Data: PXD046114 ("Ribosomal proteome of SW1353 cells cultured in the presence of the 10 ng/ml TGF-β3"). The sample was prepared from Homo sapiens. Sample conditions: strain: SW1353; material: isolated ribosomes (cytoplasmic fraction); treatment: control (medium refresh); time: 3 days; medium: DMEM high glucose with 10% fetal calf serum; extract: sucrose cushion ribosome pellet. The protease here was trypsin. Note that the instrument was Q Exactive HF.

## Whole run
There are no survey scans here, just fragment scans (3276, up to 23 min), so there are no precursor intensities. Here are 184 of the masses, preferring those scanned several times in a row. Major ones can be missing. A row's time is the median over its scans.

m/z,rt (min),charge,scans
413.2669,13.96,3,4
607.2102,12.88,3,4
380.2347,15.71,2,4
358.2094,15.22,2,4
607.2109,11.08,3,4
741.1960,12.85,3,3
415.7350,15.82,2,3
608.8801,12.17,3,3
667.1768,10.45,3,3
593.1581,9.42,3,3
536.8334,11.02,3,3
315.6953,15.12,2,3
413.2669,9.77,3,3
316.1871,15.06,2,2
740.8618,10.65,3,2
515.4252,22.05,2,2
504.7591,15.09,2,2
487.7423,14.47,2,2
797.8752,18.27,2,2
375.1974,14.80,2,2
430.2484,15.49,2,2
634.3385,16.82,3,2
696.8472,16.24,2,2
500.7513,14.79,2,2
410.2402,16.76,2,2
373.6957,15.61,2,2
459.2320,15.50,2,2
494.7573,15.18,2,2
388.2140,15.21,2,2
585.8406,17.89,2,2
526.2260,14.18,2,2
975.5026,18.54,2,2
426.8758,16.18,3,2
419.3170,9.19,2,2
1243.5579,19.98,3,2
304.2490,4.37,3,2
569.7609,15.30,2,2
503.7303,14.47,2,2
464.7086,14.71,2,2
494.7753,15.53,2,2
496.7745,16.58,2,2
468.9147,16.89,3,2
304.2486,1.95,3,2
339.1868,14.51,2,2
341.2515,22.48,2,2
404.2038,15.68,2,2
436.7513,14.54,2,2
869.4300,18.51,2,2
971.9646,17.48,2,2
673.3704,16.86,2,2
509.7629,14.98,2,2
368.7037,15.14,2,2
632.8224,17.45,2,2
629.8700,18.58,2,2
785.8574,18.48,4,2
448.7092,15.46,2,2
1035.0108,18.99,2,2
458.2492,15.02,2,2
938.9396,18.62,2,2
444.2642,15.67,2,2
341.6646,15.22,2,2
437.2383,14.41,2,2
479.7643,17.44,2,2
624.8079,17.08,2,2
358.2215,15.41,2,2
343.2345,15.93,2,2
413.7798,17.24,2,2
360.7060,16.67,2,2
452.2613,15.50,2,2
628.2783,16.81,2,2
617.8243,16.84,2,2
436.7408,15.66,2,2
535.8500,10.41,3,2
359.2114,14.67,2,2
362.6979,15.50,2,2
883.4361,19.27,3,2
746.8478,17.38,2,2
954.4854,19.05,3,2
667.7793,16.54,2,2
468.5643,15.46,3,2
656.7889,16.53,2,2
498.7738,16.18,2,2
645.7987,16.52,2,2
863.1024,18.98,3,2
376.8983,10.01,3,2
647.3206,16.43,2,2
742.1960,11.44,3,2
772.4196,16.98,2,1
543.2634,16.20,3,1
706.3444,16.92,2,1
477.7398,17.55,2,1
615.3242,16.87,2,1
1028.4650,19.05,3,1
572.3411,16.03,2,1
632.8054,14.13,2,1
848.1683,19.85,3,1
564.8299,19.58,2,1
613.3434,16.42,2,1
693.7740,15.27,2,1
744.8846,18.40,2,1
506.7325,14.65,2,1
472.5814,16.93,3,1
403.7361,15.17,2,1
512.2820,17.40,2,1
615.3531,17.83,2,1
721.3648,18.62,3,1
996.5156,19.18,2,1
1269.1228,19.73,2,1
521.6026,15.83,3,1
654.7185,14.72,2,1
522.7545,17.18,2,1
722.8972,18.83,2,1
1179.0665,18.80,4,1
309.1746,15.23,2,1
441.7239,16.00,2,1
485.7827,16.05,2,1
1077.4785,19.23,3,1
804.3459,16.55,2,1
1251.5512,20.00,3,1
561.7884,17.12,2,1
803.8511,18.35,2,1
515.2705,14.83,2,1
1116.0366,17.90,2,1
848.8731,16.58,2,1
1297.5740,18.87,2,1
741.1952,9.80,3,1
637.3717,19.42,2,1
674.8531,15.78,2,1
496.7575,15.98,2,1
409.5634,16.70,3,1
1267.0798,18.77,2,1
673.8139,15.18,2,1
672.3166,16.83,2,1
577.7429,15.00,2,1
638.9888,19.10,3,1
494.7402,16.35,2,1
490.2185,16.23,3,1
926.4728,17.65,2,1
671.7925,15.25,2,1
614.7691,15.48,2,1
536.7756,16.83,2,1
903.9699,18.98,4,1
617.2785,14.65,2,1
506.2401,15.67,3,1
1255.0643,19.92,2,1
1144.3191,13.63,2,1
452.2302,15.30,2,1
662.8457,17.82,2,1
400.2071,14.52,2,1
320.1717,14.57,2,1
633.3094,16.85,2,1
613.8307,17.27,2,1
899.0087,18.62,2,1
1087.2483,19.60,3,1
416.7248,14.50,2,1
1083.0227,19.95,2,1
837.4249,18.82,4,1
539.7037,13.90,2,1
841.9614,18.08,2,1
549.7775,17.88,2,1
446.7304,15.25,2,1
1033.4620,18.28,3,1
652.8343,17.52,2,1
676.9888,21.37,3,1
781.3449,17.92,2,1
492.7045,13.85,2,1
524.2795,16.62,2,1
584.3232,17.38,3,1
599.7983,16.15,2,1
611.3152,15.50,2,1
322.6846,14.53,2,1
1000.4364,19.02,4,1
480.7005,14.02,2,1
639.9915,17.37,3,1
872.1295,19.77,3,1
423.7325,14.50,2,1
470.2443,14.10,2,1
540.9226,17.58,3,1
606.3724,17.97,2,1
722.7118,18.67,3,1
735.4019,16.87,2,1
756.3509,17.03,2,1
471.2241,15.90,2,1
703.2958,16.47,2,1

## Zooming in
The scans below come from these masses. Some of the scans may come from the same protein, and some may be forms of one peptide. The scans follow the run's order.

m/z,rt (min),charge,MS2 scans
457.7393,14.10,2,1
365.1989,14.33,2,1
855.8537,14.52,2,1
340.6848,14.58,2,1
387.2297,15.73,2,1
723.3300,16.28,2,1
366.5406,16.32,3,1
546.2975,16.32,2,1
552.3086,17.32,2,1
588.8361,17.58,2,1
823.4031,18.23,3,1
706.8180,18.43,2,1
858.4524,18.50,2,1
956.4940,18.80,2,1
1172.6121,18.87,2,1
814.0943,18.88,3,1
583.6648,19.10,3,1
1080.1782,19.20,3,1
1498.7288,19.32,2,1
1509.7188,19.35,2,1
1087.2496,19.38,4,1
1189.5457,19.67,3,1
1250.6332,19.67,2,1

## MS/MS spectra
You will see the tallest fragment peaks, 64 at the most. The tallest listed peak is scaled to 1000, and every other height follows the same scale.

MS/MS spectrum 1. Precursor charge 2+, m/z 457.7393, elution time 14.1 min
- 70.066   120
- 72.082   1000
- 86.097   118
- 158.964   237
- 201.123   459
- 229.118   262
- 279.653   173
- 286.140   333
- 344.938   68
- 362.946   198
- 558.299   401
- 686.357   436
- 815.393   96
Explained peaks:
- 558.299: y5
- 279.653: y5²⁺
- 686.357: y7 +GA
- 815.393: y8 +E
- 229.118: b2 +VE
- 286.140: b3 +G
- 201.123: a2
- 70.066: immonium P
- 72.082: immonium V
Best hit: VEGAPTQGR - very strong, 99%

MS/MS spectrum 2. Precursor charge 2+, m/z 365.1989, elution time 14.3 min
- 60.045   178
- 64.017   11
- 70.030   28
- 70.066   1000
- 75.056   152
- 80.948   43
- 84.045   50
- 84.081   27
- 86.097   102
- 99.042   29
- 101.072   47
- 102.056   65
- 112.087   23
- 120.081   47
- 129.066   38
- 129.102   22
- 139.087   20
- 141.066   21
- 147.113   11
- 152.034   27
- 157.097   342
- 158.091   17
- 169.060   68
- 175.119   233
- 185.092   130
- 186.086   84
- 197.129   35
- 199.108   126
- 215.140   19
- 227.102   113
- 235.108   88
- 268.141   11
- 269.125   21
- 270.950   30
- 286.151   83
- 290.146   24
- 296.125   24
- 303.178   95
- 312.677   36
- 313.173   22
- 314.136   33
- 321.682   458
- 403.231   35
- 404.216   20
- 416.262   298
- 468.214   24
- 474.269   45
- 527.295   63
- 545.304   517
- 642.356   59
Explained peaks:
- 147.113: y1 +K
- 403.231: y4 +QAG
- 474.269: y5 +A
- 545.304: y6 +A
- 642.356: y7 +P
- 321.682: y7²⁺
- 185.092: b2 +SP
- 129.102: y1-H2O
- 60.045: a1
- 157.097: a2
- 129.066: internal AG
- 70.066: immonium P
- 84.045: immonium Q-NH3
- 84.081: immonium K-NH3
- 101.072: immonium Q
Best hit: SPAAQAGK - moderate, 80%

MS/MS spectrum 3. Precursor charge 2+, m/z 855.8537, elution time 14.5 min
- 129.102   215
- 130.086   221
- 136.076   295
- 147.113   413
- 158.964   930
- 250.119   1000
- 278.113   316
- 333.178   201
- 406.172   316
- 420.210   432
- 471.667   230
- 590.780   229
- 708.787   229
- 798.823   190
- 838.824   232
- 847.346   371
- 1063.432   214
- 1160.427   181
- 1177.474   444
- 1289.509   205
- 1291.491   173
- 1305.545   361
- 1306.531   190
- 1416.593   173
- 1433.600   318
Explained peaks:
- 147.113: y1 +K
- 333.178: y3 +GE
- 420.210: y4 +S
- 1063.432: y9
- 1177.474: y10 +N
- 1305.545: y11 +Q
- 1433.600: y12 +Q
- 798.823: y13²⁺ +Y
- 278.113: b2 +NY
- 406.172: b3 +Q
- 1291.491: b10
- 129.102: y1-H2O
- 130.086: y1-NH3
- 708.787: y12-NH3²⁺
- 250.119: a2
- 847.346: p-NH3²⁺
- 136.076: immonium Y
Best hit: NYQQNYQNSESGEK with a sodium ion in place of a proton (+21.982 Da); the site is not settled - strong, 90%

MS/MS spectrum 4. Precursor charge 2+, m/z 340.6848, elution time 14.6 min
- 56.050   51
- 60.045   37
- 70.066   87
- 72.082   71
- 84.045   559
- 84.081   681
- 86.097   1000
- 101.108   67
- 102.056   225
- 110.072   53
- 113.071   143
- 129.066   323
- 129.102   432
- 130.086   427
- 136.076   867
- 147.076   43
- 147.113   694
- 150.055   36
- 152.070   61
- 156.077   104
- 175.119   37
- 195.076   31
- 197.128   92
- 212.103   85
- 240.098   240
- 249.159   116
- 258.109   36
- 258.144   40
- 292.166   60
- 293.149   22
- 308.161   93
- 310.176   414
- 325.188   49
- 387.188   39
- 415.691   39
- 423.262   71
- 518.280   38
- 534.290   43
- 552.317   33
Explained peaks: nothing assigned
Best hit: no reliable match

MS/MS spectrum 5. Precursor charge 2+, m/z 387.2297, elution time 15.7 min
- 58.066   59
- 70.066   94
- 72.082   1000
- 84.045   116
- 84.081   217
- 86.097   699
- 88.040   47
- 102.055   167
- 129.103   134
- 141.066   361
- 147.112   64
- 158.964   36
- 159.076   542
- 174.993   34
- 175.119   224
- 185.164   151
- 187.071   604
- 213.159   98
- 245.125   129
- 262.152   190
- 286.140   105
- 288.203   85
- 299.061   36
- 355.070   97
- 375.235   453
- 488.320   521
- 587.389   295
Explained peaks:
- 175.119: y1 +R
- 262.152: y2 +S
- 375.235: y3 +I
- 488.320: y4 +L
- 587.389: y5 +V
- 187.071: b2 +GE
- 286.140: b3 +V
- 245.125: y2-NH3
- 159.076: a2
- 185.164: internal VL-CO
- 213.159: internal VL
- 72.082: immonium V
- 84.045: immonium E-H2O
- 86.097: immonium L/I
- 102.055: immonium E
Best hit: GEVLISR - very strong, 99%

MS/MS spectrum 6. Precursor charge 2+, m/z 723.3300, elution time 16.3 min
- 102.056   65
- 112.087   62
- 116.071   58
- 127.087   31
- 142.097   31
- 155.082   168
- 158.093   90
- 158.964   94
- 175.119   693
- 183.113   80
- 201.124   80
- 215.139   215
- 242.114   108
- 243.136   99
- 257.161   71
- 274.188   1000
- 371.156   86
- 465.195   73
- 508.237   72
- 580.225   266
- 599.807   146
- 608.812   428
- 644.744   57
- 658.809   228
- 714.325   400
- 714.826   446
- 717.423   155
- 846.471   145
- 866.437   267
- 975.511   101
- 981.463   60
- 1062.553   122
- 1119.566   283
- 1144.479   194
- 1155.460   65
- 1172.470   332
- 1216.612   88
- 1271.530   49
Explained peaks:
- 175.119: y1 +R
- 274.188: y2 +V
- 866.437: y8
- 981.463: y9 +D
- 658.809: y12²⁺ +LAE[Cation:Na]
- 243.136: b2 +EL
- 465.195: b4 +AE[Cation:Na]
- 580.225: b5 +D
- 1172.470: b11
- 1271.530: b12 +V
- 158.093: y1-NH3
- 257.161: y2-NH3
- 102.056: a1
- 215.139: a2
- 1144.479: a11
- 714.325: p-H2O²⁺
- 112.087: immonium R-NH3
- 714.826: p-H2O²⁺ iso1
Best hit: ELAEDGYSGVEVR and a sodium ion in place of a proton (+21.982 Da), position not fixed by the fragments - strong, 90%

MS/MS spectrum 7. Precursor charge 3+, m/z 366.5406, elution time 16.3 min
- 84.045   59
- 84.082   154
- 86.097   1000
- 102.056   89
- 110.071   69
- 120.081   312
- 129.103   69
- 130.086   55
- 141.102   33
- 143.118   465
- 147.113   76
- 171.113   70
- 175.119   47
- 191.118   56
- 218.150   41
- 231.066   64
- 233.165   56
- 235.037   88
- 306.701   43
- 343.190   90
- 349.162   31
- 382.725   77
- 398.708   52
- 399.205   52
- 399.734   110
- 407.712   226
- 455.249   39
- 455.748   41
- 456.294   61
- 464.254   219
Explained peaks:
- 175.119: y1 +R
- 343.190: y6²⁺
- 399.734: y7²⁺ +L
- 464.254: y8²⁺ +E
- 171.113: b2 +VA
- 455.249: y8-H2O²⁺
- 143.118: a2
- 84.045: immonium E-H2O
- 84.082: immonium K-NH3
- 86.097: immonium L/I
- 102.056: immonium E
- 110.071: immonium H
- 455.748: y8-H2O²⁺ iso1
Best hit: VAELKGHTSR - strong, 90%

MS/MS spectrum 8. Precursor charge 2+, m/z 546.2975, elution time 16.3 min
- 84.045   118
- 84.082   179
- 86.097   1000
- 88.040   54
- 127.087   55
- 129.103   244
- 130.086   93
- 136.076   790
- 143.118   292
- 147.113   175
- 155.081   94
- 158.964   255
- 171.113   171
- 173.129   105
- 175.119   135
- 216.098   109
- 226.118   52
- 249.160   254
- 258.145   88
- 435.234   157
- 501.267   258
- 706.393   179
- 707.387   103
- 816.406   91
Explained peaks:
- 175.119: y1 +R
- 435.234: y3 +PY
- 706.393: y6 +SAL
- 171.113: b2 +GL
- 258.145: b3 +S
- 143.118: a2
- 216.098: internal SQ
- 84.045: immonium Q-NH3
- 86.097: immonium L/I
- 136.076: immonium Y
Best hit: GLSQSALPYR - moderate, 75%

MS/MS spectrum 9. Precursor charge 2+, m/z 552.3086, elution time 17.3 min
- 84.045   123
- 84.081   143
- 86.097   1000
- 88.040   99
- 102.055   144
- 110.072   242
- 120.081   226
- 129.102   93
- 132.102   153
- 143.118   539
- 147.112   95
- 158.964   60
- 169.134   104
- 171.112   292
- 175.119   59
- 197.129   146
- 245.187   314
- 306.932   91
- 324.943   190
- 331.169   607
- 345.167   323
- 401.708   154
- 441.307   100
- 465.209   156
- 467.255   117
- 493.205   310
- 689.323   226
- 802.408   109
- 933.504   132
Explained peaks: nothing assigned
Best hit: no reliable match

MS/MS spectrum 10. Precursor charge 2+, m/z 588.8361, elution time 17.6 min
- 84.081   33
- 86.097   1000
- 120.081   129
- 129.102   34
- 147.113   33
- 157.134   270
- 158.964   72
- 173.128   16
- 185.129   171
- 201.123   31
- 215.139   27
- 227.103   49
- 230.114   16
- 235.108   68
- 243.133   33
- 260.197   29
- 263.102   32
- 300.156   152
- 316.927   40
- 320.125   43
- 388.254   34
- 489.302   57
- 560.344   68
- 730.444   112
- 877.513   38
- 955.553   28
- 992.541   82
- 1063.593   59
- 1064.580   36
Explained peaks:
- 147.113: y1 +K
- 260.197: y2 +L
- 388.254: y3 +Q
- 489.302: y4 +T
- 560.344: y5 +A
- 730.444: y7 +GL
- 877.513: y8 +F
- 992.541: y9 +D
- 185.129: b2 +IA
- 300.156: b3 +D
- 129.102: y1-H2O
- 157.134: a2
- 230.114: internal TQ
- 235.108: internal DF-CO
- 263.102: internal DF
- 320.125: internal DFG
- 84.081: immonium K-NH3
- 86.097: immonium L/I
- 120.081: immonium F
Best hit: IADFGLATQLK - very strong, 99%

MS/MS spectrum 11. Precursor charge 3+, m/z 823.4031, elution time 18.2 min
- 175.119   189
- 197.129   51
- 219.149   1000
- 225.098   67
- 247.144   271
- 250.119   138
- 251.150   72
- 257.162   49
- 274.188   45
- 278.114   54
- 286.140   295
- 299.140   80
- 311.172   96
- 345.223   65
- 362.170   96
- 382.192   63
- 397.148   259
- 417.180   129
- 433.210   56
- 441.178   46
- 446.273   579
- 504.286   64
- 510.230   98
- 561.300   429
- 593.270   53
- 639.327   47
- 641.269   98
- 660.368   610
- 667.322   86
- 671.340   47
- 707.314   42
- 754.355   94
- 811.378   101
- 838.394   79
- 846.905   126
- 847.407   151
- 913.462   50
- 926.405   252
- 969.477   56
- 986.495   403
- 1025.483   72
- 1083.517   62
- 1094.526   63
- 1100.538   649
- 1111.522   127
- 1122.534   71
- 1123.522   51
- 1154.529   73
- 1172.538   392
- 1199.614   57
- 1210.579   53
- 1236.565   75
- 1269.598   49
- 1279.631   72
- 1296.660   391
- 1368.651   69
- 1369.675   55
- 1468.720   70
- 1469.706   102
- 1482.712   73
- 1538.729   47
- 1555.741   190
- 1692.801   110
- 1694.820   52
Explained peaks:
- 175.119: y1 +R
- 274.188: y2 +V
- 345.223: y3 +A
- 446.273: y4 +T
- 561.300: y5 +D
- 660.368: y6 +V
- 986.495: y8 +YY
- 1100.538: y9 +N
- 1199.614: y10 +V
- 1296.660: y11 +P
- 1468.720: y13 +GD
- 1555.741: y14 +S
- 1692.801: y15 +H
- 846.905: y15²⁺
- 1111.522: y20²⁺
- 247.144: b2 +FV
- 362.170: b3 +D
- 913.462: b8
- 1172.538: b11 +SGD
- 1269.598: b12 +P
- 1368.651: b13 +V
- 1482.712: b14 +N
- 257.162: y2-NH3
- 969.477: y8-NH3
- 1083.517: y9-NH3
- 1279.631: y11-NH3
- 1538.729: y14-NH3
- 838.394: y15-NH3²⁺
- 1154.529: b11-H2O
- 219.149: a2
- 197.129: internal PV
- 225.098: internal HS
- 250.119: internal NY-CO
- 251.150: internal IH
- 278.114: internal NY
- 286.140: internal DGL
- 311.172: internal PVN
- 382.192: internal MIH
- 397.148: internal HSGD
- 417.180: internal DGLM
- 441.178: internal NYY
- 847.407: y15²⁺ iso1
Best hit: FVDGLMIHSGDPVNYYVDTAVR - very strong, 99%

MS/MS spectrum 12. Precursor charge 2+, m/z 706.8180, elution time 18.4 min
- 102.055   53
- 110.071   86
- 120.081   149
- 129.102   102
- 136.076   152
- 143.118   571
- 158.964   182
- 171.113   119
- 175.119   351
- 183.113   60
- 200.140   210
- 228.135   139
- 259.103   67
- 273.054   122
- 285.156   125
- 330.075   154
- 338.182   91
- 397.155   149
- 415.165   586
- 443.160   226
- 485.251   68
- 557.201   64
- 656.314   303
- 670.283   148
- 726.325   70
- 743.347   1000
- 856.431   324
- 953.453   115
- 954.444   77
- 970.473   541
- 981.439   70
Explained peaks:
- 175.119: y1 +R
- 338.182: y2 +Y
- 743.347: y6
- 670.283: b5
- 726.325: y6-NH3
- 110.071: immonium H
- 136.076: immonium Y
Best hit: HSWQMPNGHYR - strong, 90%

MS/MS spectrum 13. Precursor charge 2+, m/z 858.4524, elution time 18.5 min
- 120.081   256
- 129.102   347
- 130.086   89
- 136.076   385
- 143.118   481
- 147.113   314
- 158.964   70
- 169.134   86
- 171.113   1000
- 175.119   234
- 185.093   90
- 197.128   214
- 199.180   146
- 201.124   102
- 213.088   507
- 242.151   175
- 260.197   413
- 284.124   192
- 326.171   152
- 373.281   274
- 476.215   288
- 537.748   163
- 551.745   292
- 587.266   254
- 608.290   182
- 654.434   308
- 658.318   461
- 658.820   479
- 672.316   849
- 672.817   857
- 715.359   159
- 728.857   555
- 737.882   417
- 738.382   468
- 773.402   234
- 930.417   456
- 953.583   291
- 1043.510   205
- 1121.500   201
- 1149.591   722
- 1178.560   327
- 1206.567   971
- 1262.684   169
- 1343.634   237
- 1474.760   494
Explained peaks:
- 147.113: y1 +K
- 260.197: y2 +I
- 373.281: y3 +L
- 1149.591: y9
- 1262.684: y10 +L
- 1474.760: y12 +PD
- 737.882: y12²⁺
- 773.402: y13²⁺ +A
- 171.113: b2 +GL
- 242.151: b3 +A
- 930.417: b9
- 1043.510: b10 +L
- 1206.567: b11 +Y
- 1343.634: b12 +H
- 672.316: b12²⁺
- 728.857: b13²⁺ +L
- 129.102: y1-H2O
- 130.086: y1-NH3
- 143.118: a2
- 185.093: internal PD-CO
- 213.088: internal PD
- 284.124: internal APD
- 326.171: internal PDL
- 136.076: immonium Y
- 672.817: b12²⁺ iso1
- 738.382: y12²⁺ iso1
Best hit: GLAPDLPEDLYHLIK, carrying a sodium ion in place of a proton (+21.982 Da) at an undetermined site - strong, 90%

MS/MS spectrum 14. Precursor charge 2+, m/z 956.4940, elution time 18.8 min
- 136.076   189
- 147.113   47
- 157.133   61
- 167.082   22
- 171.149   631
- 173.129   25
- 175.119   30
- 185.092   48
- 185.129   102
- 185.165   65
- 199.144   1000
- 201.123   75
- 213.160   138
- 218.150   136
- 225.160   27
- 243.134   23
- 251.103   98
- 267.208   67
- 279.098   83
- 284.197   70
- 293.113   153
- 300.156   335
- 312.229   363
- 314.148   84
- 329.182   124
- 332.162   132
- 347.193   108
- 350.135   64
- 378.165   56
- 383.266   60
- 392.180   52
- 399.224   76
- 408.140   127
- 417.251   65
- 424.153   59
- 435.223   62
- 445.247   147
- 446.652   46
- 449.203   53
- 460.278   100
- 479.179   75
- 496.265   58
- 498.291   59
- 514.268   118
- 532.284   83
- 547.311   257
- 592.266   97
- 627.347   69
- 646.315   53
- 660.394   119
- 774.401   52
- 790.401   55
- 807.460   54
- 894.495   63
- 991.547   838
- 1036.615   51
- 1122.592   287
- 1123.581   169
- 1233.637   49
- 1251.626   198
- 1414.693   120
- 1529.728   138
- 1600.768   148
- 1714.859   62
Explained peaks:
- 147.113: y1 +K
- 218.150: y2 +A
- 347.193: y3 +E
- 460.278: y4 +I
- 547.311: y5 +S
- 660.394: y6 +L
- 807.460: y7 +F
- 894.495: y8 +S
- 991.547: y9 +P
- 1122.592: y10 +M
- 1251.626: y11 +E
- 1414.693: y12 +Y
- 1529.728: y13 +D
- 1600.768: y14 +A
- 199.144: b2 +VV
- 312.229: b3 +L
- 383.266: b4 +A
- 498.291: b5 +D
- 790.401: b7 +YE
- 201.123: y2-NH3
- 329.182: y3-H2O
- 1233.637: y11-H2O
- 171.149: a2
- 157.133: internal LA-CO
- 167.082: internal PS-H2O
- 185.092: internal PS
- 185.129: internal LA
- 185.165: internal VL-CO
- 213.160: internal VL
- 243.134: internal IE
- 251.103: internal DY-CO
- 279.098: internal DY
- 284.197: internal VLA
- 293.113: internal YE
- 300.156: internal LAD
- 314.148: internal PSF-H2O
- 332.162: internal PSF
- 350.135: internal ADY
- 399.224: internal VLAD
- 408.140: internal DYE
- 424.153: internal YEM
- 435.223: internal SFLS
- 445.247: internal PSFL
- 479.179: internal ADYE
- 136.076: immonium Y
Best hit: VVLADYEMPSFLSIEAK - very strong, 99%

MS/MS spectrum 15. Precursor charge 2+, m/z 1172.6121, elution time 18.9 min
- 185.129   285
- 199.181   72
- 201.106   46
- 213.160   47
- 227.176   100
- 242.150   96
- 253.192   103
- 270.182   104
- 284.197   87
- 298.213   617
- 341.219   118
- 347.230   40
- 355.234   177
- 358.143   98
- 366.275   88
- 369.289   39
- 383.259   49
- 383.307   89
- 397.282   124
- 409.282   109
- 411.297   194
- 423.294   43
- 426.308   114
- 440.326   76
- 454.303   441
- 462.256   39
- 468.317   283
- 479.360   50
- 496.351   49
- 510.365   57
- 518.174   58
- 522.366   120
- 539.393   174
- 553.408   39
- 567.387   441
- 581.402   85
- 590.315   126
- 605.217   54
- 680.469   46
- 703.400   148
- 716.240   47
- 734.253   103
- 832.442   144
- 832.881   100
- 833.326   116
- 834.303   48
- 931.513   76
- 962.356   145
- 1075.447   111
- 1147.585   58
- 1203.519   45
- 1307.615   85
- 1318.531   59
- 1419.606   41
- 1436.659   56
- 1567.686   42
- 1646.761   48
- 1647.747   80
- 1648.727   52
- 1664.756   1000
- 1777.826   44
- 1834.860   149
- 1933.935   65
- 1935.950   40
Explained peaks:
- 347.230: y3 +TVK
- 462.256: y4 +D
- 590.315: y5 +Q
- 703.400: y6 +I
- 832.442: y7 +E
- 931.513: y8 +V
- 1147.585: y10 +SE
- 1307.615: y11 +C[Carbamidomethyl]
- 1436.659: y12 +E
- 1567.686: y13 +M
- 1664.756: y14 +P
- 832.881: y14²⁺
- 1777.826: y15 +I
- 1834.860: y16 +G
- 1933.935: y17 +V
- 185.129: b2 +AL
- 298.213: b3 +L
- 411.297: b4 +I
- 510.365: b5 +V
- 567.387: b6 +G
- 680.469: b7 +I
- 539.393: a6
- 199.181: internal LL-CO
- 213.160: internal IV
- 227.176: internal LL
- 242.150: internal IQ
- 270.182: internal IVG
- 358.143: internal PME
- 518.174: internal PMEC[Carbamidomethyl]
- 734.253: internal PMEC[Carbamidomethyl]SE
Best hit: ALLIVGIPMEC[Carbamidomethyl]SEVEIQDTVK - very strong, 99%

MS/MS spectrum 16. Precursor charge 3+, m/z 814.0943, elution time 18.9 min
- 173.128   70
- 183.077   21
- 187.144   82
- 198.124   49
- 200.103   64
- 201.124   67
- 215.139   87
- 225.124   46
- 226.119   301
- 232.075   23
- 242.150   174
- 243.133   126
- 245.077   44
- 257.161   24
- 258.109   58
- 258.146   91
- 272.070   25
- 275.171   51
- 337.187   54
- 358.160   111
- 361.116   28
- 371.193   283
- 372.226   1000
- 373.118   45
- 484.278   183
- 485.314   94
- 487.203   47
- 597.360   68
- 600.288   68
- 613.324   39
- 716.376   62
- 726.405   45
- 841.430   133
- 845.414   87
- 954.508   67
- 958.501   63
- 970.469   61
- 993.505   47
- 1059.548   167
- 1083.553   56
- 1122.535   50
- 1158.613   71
Explained peaks:
- 275.171: y2 +QK
- 372.226: y3 +P
- 485.314: y4 +I
- 716.376: y6 +C[Carbamidomethyl]A
- 845.414: y7 +E
- 958.501: y8 +L
- 1059.548: y9 +T
- 1158.613: y10 +V
- 242.150: b2 +IQ
- 371.193: b3 +E
- 484.278: b4 +I
- 597.360: b5 +I
- 726.405: b6 +E
- 841.430: b7 +D
- 954.508: b8 +L
- 1083.553: b9 +E
- 257.161: y2-H2O
- 258.146: y2-NH3
- 225.124: b2-NH3
- 173.128: internal VT-CO
- 187.144: internal TL-CO
- 198.124: internal PQ-CO
- 200.103: internal AQ
- 201.124: internal VT
- 215.139: internal TL
- 226.119: internal PQ
- 232.075: internal C[Carbamidomethyl]A
- 243.133: internal EI
- 245.077: internal ED
- 258.109: internal QE
- 358.160: internal IED
- 361.116: internal EC[Carbamidomethyl]A
- 487.203: internal EDLE
Best hit: IQEIIEDLEAQVTLEC[Carbamidomethyl]AIPQK - very strong, 99%

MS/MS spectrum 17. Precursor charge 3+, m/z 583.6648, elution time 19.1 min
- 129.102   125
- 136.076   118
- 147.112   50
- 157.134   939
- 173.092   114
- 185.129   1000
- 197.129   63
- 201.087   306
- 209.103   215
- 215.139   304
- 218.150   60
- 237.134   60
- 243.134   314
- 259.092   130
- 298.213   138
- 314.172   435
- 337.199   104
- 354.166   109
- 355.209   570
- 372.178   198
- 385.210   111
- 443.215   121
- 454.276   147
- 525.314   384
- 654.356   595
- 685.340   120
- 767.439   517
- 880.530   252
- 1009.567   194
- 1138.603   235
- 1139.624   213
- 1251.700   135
Explained peaks:
- 147.112: y1 +K
- 218.150: y2 +A
- 355.209: y3 +H
- 454.276: y4 +V
- 525.314: y5 +A
- 654.356: y6 +E
- 767.439: y7 +L
- 880.530: y8 +L
- 1009.567: y9 +E
- 1138.603: y10 +E
- 1251.700: y11 +L
- 185.129: b2 +LA
- 298.213: b3 +L
- 129.102: y1-H2O
- 337.199: y3-H2O
- 157.134: a2
- 173.092: internal AE-CO
- 201.087: internal AE
- 209.103: internal HA
- 215.139: internal EL-CO
- 237.134: internal VH
- 243.134: internal EL
- 259.092: internal EE
- 314.172: internal LAE
- 354.166: internal ELE-H2O
- 372.178: internal ELE
- 385.210: internal ALAE
- 443.215: internal AELE
Best hit: LALAELEELLEAVHAK - very strong, 99%

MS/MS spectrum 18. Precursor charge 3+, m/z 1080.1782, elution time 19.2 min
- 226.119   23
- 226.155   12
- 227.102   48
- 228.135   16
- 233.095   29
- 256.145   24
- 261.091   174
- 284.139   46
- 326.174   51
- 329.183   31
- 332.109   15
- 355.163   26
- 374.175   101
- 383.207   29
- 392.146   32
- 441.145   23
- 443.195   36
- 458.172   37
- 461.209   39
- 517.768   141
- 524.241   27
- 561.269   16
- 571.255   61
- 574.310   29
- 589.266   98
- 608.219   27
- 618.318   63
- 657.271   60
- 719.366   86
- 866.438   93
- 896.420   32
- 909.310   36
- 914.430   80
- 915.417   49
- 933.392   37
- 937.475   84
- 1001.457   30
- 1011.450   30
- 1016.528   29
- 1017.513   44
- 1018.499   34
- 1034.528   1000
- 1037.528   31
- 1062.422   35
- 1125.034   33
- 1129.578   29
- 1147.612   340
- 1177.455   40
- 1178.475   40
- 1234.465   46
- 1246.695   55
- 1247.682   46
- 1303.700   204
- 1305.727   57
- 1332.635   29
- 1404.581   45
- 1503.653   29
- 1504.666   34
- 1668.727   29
Explained peaks:
- 618.318: y5
- 719.366: y6 +T
- 866.438: y7 +F
- 937.475: y8 +A
- 1034.528: y9 +P
- 517.768: y9²⁺
- 1147.612: y10 +L
- 574.310: y10²⁺
- 1303.700: y12 +GV
- 261.091: b2 +ME
- 374.175: b3 +L
- 461.209: b4 +S
- 589.266: b5 +Q
- 914.430: b8 +PEV
- 1001.457: b9 +S
- 443.195: b4-H2O
- 571.255: b5-H2O
- 896.420: b8-H2O
- 233.095: a2
- 561.269: a5
- 226.119: internal QP
- 227.102: internal PE
- 228.135: internal NL
- 326.174: internal PEV
- 329.183: internal LSQ
- 332.109: internal SED
- 355.163: internal QPE
- 392.146: internal EDF
- 657.271: internal PEVSED
Best hit: MELSQPEVSEDFEEDGLGVLPAFTSNLER - very strong, 99%

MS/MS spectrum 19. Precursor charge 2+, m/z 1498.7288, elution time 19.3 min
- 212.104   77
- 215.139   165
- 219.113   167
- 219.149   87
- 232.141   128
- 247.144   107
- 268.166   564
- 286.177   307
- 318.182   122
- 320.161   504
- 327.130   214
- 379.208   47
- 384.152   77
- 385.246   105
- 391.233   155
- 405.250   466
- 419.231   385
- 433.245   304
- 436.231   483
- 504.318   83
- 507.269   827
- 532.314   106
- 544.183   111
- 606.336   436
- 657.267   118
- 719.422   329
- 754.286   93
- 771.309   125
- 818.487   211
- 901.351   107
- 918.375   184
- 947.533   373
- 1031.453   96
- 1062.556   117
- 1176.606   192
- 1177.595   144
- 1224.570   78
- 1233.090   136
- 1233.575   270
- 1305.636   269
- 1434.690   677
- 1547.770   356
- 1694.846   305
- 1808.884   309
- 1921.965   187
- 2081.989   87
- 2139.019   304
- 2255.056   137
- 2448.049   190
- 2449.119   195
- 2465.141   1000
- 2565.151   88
Explained peaks:
- 232.141: y2 +GR
- 379.208: y3 +F
- 436.231: y4 +G
- 507.269: y5 +A
- 606.336: y6 +V
- 719.422: y7 +L
- 818.487: y8 +V
- 947.533: y9 +E
- 1062.556: y10 +D
- 1176.606: y11 +N
- 1305.636: y12 +E
- 1434.690: y13 +E
- 1547.770: y14 +I
- 1694.846: y15 +F
- 1808.884: y16 +N
- 1921.965: y17 +L
- 2081.989: y18 +C[Carbamidomethyl]
- 2139.019: y19 +G
- 2465.141: y22 +PND
- 215.139: b2 +IT
- 286.177: b3 +A
- 433.245: b4 +F
- 532.314: b5 +V
- 1224.570: y22-NH3²⁺
- 268.166: b3-H2O
- 405.250: a4
- 504.318: a5
- 212.104: internal PN
- 219.113: internal AF
- 219.149: internal FV-CO
- 247.144: internal FV
- 318.182: internal AFV
- 320.161: internal TAF
- 327.130: internal PND
- 384.152: internal PNDG
- 419.231: internal TAFV
- 544.183: internal PNDGC[Carbamidomethyl]
- 657.267: internal PNDGC[Carbamidomethyl]L
Best hit: ITAFVPNDGC[Carbamidomethyl]LNFIEENDEVLVAGFGR - very strong, 99%

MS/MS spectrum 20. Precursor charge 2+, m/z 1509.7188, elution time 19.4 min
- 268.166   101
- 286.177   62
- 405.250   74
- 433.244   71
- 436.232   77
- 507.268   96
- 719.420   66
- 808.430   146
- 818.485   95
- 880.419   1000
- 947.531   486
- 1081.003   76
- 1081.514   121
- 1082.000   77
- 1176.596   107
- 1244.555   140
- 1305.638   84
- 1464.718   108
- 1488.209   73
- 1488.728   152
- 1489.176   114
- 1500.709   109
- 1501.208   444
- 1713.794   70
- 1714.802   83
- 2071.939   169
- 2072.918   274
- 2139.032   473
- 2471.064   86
Explained peaks:
- 436.232: y4
- 507.268: y5 +A
- 719.420: y7 +LV
- 818.485: y8 +V
- 947.531: y9 +E
- 1176.596: y11 +ND
- 1305.638: y12 +E
- 2139.032: y19
- 286.177: b3 +ITA
- 433.244: b4 +F
- 880.419: b8
- 1713.794: b15
- 268.166: b3-H2O
- 405.250: a4
- 1500.709: p-H2O²⁺
- 1501.208: p-NH3²⁺
- 1714.802: b15 iso1
Best hit: ITAFVPNDGC[Carbamidomethyl]LNFIEENDEVLVAGFGR, carrying a sodium ion in place of a proton (+21.982 Da) at an undetermined site - weak, 40%

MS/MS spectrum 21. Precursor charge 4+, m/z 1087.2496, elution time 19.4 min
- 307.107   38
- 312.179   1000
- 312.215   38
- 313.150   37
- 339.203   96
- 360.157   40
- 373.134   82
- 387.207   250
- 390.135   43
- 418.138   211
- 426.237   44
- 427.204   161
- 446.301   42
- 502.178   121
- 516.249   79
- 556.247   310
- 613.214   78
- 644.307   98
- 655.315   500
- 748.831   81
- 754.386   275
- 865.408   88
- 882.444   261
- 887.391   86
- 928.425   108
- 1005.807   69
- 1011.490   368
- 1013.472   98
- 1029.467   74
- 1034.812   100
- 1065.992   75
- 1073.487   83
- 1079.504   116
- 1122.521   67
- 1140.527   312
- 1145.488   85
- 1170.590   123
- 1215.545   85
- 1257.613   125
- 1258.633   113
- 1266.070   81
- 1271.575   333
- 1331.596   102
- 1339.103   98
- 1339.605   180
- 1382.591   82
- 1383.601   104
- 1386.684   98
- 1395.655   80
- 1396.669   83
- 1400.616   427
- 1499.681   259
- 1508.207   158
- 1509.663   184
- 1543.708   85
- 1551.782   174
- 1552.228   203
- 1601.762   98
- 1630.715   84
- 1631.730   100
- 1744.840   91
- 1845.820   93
Explained peaks:
- 312.179: y2 +HR
- 427.204: y3 +D
- 556.247: y4 +E
- 655.315: y5 +V
- 754.386: y6 +V
- 882.444: y7 +Q
- 1011.490: y8 +E
- 1140.527: y9 +E
- 1271.575: y10 +M
- 1400.616: y11 +E
- 1499.681: y12 +V
- 1630.715: y13 +M
- 1845.820: y15 +SQ
- 1339.103: y22²⁺
- 1395.655: y23²⁺ +L
- 1508.207: y25²⁺ +PQ
- 1005.807: y25³⁺
- 1034.812: y26³⁺ +S
- 387.207: b3 +LLC[Carbamidomethyl]
- 516.249: b4 +E
- 644.307: b5 +Q
- 887.391: b7 +NE
- 1145.488: b9 +EE
- 1331.596: b11 +VS
- 865.408: y7-NH3
- 1122.521: y9-H2O
- 1382.591: y11-H2O
- 1383.601: y11-NH3
- 313.150: internal SPQ
- 339.203: internal PQL
- 360.157: internal MVE
- 373.134: internal NEE
- 390.135: internal EME
- 418.138: internal C[Carbamidomethyl]EQ
- 426.237: internal SPQL
- 502.178: internal NEEE
- 1339.605: y22²⁺ iso1
- 1631.730: y13 iso1
Best hit: LLC[Carbamidomethyl]EQNEEEVSPQLFTFHEAVSQMVEMEEQVVEDHR - very strong, 99%

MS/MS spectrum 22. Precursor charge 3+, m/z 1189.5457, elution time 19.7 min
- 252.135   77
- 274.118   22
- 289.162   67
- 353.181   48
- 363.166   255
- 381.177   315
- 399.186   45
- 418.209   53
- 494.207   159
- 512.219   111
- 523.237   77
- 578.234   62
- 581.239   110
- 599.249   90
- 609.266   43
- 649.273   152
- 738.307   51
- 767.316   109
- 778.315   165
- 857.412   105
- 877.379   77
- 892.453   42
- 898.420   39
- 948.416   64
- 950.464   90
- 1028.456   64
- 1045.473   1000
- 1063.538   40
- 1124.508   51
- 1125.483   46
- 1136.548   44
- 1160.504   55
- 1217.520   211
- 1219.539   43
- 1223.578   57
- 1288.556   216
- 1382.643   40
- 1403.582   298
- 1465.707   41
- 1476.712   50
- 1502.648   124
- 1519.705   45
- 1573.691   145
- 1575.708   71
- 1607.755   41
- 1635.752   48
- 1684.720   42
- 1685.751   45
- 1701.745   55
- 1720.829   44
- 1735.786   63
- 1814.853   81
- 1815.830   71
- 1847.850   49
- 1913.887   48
Explained peaks:
- 289.162: y2 +NR
- 418.209: y3 +E
- 578.234: y4 +C[Carbamidomethyl]
- 649.273: y5 +A
- 778.315: y6 +E
- 877.379: y7 +V
- 948.416: y8 +A
- 523.237: y9²⁺ +P
- 1160.504: y10 +D
- 1217.520: y11 +G
- 609.266: y11²⁺
- 1403.582: y13 +DA
- 1502.648: y14 +V
- 1573.691: y15 +A
- 1701.745: y16 +Q
- 1814.853: y17 +L
- 1913.887: y18 +V
- 1382.643: y25²⁺
- 399.186: b4
- 1045.473: b9
- 1288.556: b11 +EN
- 1028.456: y9-NH3
- 1684.720: y16-NH3
- 1575.708: y28-H2O²⁺
- 381.177: b4-H2O
- 512.219: b5-H2O
- 599.249: b6-H2O
- 898.420: b8-H2O
- 1735.786: b15-NH3
- 1847.850: b16-H2O
- 274.118: internal SW
Best hit: EPATMSWLEENVHEVLQAVDAGDPAVEAC[Carbamidomethyl]ENR - very strong, 99%

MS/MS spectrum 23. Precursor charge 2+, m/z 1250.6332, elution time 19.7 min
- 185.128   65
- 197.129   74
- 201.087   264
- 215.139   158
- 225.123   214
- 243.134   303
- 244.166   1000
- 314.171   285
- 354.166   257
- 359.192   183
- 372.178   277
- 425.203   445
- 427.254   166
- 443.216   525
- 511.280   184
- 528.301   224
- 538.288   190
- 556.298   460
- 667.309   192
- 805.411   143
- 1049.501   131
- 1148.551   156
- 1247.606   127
Explained peaks:
- 244.166: y2 +PK
- 359.192: y3 +D
- 805.411: y7
- 1148.551: y10 +VED
- 1247.606: y11 +V
- 243.134: b2 +EL
- 372.178: b3 +E
- 443.216: b4 +A
- 556.298: b5 +L
- 225.123: b2-H2O
- 354.166: b3-H2O
- 425.203: b4-H2O
- 538.288: b5-H2O
- 215.139: a2
- 528.301: a5
- 185.128: internal AL
- 201.087: internal EA
- 314.171: internal LEA
- 427.254: internal LEAL
Best hit: ELEALIQNLDNVVEDSM[Oxidation]LVDPK - strong, 90%

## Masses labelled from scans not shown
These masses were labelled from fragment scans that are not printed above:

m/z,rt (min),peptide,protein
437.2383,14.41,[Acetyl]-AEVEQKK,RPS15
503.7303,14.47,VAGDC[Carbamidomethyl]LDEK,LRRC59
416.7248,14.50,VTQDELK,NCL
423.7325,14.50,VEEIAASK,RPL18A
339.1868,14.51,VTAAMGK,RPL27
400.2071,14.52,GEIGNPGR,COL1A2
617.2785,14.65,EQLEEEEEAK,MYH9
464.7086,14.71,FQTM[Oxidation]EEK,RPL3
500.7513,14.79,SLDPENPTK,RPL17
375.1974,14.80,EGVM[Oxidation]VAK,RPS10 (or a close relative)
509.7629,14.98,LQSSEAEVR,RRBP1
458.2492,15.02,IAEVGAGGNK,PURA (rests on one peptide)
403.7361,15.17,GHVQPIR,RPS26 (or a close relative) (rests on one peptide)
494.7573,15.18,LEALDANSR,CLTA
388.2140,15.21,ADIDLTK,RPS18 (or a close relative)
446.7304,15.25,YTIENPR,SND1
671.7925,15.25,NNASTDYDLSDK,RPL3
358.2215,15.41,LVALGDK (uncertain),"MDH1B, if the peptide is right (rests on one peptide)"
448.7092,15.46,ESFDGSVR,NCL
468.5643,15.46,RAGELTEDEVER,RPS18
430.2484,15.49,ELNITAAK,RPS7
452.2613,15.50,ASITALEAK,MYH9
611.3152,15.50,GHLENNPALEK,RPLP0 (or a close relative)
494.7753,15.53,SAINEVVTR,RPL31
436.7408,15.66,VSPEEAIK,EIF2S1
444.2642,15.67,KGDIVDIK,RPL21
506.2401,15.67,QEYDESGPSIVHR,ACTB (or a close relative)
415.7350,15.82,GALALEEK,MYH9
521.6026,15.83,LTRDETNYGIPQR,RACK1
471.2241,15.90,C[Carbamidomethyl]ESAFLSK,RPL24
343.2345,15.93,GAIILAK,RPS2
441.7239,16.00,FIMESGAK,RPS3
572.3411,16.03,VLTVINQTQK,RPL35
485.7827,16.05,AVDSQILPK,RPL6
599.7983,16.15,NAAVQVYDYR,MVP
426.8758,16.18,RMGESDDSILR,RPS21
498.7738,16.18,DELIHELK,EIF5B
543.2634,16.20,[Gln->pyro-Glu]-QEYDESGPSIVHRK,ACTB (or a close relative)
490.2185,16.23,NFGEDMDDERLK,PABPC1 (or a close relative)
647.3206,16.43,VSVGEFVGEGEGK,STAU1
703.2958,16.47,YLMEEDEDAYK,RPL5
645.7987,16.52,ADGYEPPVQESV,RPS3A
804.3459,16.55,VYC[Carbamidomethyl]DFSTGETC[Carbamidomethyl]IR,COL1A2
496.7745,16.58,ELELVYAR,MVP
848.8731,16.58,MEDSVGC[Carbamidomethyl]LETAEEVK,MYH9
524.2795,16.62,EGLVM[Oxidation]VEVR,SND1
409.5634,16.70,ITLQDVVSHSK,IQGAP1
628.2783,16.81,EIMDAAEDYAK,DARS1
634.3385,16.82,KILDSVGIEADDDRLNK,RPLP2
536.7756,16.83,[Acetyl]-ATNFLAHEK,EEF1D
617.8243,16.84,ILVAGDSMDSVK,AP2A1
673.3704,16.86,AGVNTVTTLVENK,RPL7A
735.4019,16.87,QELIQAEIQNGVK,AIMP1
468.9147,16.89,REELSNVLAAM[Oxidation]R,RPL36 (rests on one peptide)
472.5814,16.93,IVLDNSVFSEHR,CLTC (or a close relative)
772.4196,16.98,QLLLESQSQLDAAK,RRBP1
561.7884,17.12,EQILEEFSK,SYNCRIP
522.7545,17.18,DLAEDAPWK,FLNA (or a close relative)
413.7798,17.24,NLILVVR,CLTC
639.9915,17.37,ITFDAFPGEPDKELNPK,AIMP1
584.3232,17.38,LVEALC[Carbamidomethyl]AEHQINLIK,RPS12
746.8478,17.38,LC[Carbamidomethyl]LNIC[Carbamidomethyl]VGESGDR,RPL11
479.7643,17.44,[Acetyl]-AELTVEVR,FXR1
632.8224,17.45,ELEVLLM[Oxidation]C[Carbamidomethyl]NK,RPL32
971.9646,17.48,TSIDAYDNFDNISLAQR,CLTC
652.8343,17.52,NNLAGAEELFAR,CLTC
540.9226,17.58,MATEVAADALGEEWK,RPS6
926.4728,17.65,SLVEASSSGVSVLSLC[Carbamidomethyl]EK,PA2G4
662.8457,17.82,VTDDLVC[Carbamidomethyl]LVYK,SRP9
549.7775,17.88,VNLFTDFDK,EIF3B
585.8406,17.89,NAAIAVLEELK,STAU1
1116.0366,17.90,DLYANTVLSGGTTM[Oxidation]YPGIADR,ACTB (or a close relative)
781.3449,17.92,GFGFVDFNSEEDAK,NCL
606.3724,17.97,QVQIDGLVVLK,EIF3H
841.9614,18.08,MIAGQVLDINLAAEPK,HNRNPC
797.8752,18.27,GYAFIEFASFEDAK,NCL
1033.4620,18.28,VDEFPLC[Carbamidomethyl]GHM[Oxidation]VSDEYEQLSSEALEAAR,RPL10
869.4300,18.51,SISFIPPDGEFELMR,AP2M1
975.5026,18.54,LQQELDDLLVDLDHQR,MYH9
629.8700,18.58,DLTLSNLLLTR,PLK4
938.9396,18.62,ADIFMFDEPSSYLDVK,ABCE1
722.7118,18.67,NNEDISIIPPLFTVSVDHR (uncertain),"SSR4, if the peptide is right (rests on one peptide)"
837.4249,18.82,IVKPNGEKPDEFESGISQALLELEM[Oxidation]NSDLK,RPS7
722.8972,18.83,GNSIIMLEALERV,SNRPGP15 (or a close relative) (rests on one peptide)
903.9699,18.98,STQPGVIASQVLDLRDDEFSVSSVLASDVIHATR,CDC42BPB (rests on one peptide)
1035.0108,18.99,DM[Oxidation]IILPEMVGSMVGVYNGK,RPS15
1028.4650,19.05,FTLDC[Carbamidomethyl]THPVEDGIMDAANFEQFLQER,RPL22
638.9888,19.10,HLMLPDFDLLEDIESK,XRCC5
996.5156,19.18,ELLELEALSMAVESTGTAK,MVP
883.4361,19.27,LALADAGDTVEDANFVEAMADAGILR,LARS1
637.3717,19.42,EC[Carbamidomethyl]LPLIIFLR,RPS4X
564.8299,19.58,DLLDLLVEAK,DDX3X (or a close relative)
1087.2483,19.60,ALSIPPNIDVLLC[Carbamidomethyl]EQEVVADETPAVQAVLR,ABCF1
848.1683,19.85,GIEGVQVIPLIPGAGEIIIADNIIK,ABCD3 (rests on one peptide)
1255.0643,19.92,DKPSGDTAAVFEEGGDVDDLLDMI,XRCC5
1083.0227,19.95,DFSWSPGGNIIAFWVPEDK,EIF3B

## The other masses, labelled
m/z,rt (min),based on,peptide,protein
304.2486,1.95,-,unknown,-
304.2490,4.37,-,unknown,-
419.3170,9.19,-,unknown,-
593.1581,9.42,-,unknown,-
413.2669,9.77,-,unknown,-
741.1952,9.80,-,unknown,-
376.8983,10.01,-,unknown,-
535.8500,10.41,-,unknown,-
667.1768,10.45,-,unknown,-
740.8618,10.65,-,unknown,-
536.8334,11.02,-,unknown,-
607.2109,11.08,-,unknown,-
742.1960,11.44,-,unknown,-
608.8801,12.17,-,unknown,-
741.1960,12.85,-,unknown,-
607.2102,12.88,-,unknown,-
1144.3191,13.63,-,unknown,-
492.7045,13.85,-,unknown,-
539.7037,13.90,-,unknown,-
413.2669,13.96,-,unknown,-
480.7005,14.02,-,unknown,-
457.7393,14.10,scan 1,VEGAPTQGR,RRBP1
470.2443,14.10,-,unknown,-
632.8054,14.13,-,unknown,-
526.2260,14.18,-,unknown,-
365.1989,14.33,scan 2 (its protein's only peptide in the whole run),SPAAQAGK (uncertain),"VIT, if the peptide is right (rests on one peptide)"
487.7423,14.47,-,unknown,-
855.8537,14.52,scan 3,"NYQQNYQNSESGEK and a sodium ion in place of a proton (+21.982 Da), position not fixed by the fragments",YBX1
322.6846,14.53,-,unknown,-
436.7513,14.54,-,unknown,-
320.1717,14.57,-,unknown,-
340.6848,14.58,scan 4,unknown,-
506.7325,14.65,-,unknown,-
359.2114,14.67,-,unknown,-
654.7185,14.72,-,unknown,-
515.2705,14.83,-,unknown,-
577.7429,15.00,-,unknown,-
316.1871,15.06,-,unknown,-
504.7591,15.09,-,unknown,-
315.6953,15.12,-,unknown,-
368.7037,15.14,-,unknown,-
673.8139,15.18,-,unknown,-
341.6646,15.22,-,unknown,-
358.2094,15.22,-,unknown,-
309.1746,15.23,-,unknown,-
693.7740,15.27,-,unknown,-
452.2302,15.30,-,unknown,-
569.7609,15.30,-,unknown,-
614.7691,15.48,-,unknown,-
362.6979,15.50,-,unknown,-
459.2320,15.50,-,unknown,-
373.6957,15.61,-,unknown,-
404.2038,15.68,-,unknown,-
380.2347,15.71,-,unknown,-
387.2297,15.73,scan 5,GEVLISR,AP2M1 (or a close relative)
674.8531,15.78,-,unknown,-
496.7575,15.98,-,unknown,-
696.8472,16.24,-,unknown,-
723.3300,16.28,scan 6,"ELAEDGYSGVEVR, carrying a sodium ion in place of a proton (+21.982 Da) at an undetermined site",RPS3
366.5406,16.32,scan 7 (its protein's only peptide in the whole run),VAELKGHTSR,CDC20 (rests on one peptide)
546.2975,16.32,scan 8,GLSQSALPYR (uncertain),"RPS13, if the peptide is right"
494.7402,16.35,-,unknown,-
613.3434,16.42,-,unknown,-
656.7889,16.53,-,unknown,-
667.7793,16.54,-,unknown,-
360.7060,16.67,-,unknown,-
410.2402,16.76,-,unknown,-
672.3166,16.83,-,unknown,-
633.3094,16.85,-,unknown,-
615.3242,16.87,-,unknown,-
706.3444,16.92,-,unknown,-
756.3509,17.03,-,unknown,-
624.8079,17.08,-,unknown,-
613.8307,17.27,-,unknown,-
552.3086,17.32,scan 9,unknown,-
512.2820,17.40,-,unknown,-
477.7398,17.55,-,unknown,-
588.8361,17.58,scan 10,IADFGLATQLK,PLK4
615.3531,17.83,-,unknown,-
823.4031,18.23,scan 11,FVDGLMIHSGDPVNYYVDTAVR,RPS3
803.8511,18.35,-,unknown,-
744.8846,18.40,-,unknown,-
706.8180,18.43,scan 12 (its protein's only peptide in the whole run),HSWQMPNGHYR,CACNA1E (rests on one peptide)
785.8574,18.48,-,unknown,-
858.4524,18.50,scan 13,"GLAPDLPEDLYHLIK plus a sodium ion in place of a proton (+21.982 Da), site not determined",RPS13
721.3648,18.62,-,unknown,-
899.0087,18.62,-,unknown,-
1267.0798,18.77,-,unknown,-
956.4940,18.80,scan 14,VVLADYEMPSFLSIEAK,PLK4
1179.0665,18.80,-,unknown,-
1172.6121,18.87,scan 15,ALLIVGIPMEC[Carbamidomethyl]SEVEIQDTVK,PNMA5
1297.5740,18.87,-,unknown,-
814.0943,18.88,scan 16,IQEIIEDLEAQVTLEC[Carbamidomethyl]AIPQK,HDLBP
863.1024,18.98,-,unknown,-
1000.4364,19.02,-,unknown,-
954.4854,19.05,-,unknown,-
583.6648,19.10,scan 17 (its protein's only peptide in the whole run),LALAELEELLEAVHAK,SZT2 (rests on one peptide)
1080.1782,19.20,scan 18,MELSQPEVSEDFEEDGLGVLPAFTSNLER,PARP4
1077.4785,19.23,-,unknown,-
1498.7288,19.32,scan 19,ITAFVPNDGC[Carbamidomethyl]LNFIEENDEVLVAGFGR,RPS23
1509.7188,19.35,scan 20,"ITAFVPNDGC[Carbamidomethyl]LNFIEENDEVLVAGFGR plus a sodium ion in place of a proton (+21.982 Da), site not determined (only a guess)","RPS23, if the peptide is right"
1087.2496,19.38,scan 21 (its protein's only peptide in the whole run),LLC[Carbamidomethyl]EQNEEEVSPQLFTFHEAVSQMVEMEEQVVEDHR,KIF2A (rests on one peptide)
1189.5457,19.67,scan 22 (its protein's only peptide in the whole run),EPATMSWLEENVHEVLQAVDAGDPAVEAC[Carbamidomethyl]ENR,TCF25 (rests on one peptide)
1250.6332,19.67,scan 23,ELEALIQNLDNVVEDSM[Oxidation]LVDPK,HDLBP
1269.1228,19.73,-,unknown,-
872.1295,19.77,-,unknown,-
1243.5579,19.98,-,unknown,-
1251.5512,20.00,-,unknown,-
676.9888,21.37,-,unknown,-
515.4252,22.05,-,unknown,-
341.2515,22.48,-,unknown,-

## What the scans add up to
- Scans 6 and 11: 2 peptides of Small ribosomal subunit protein uS3 (RPS3, P23396). These scans cover residues 28-40 and 152-173 of its 243 residues.
- Scans 10 and 14: 2 peptides of Serine/threonine-protein kinase PLK4 (PLK4, O00444). These scans cover residues 152-162 and 223-239 of its 970 residues.
- Scans 16 and 23: 2 peptides of Vigilin (HDLBP, Q00341). These scans cover residues 789-810 and 863-883 of its 1268 residues.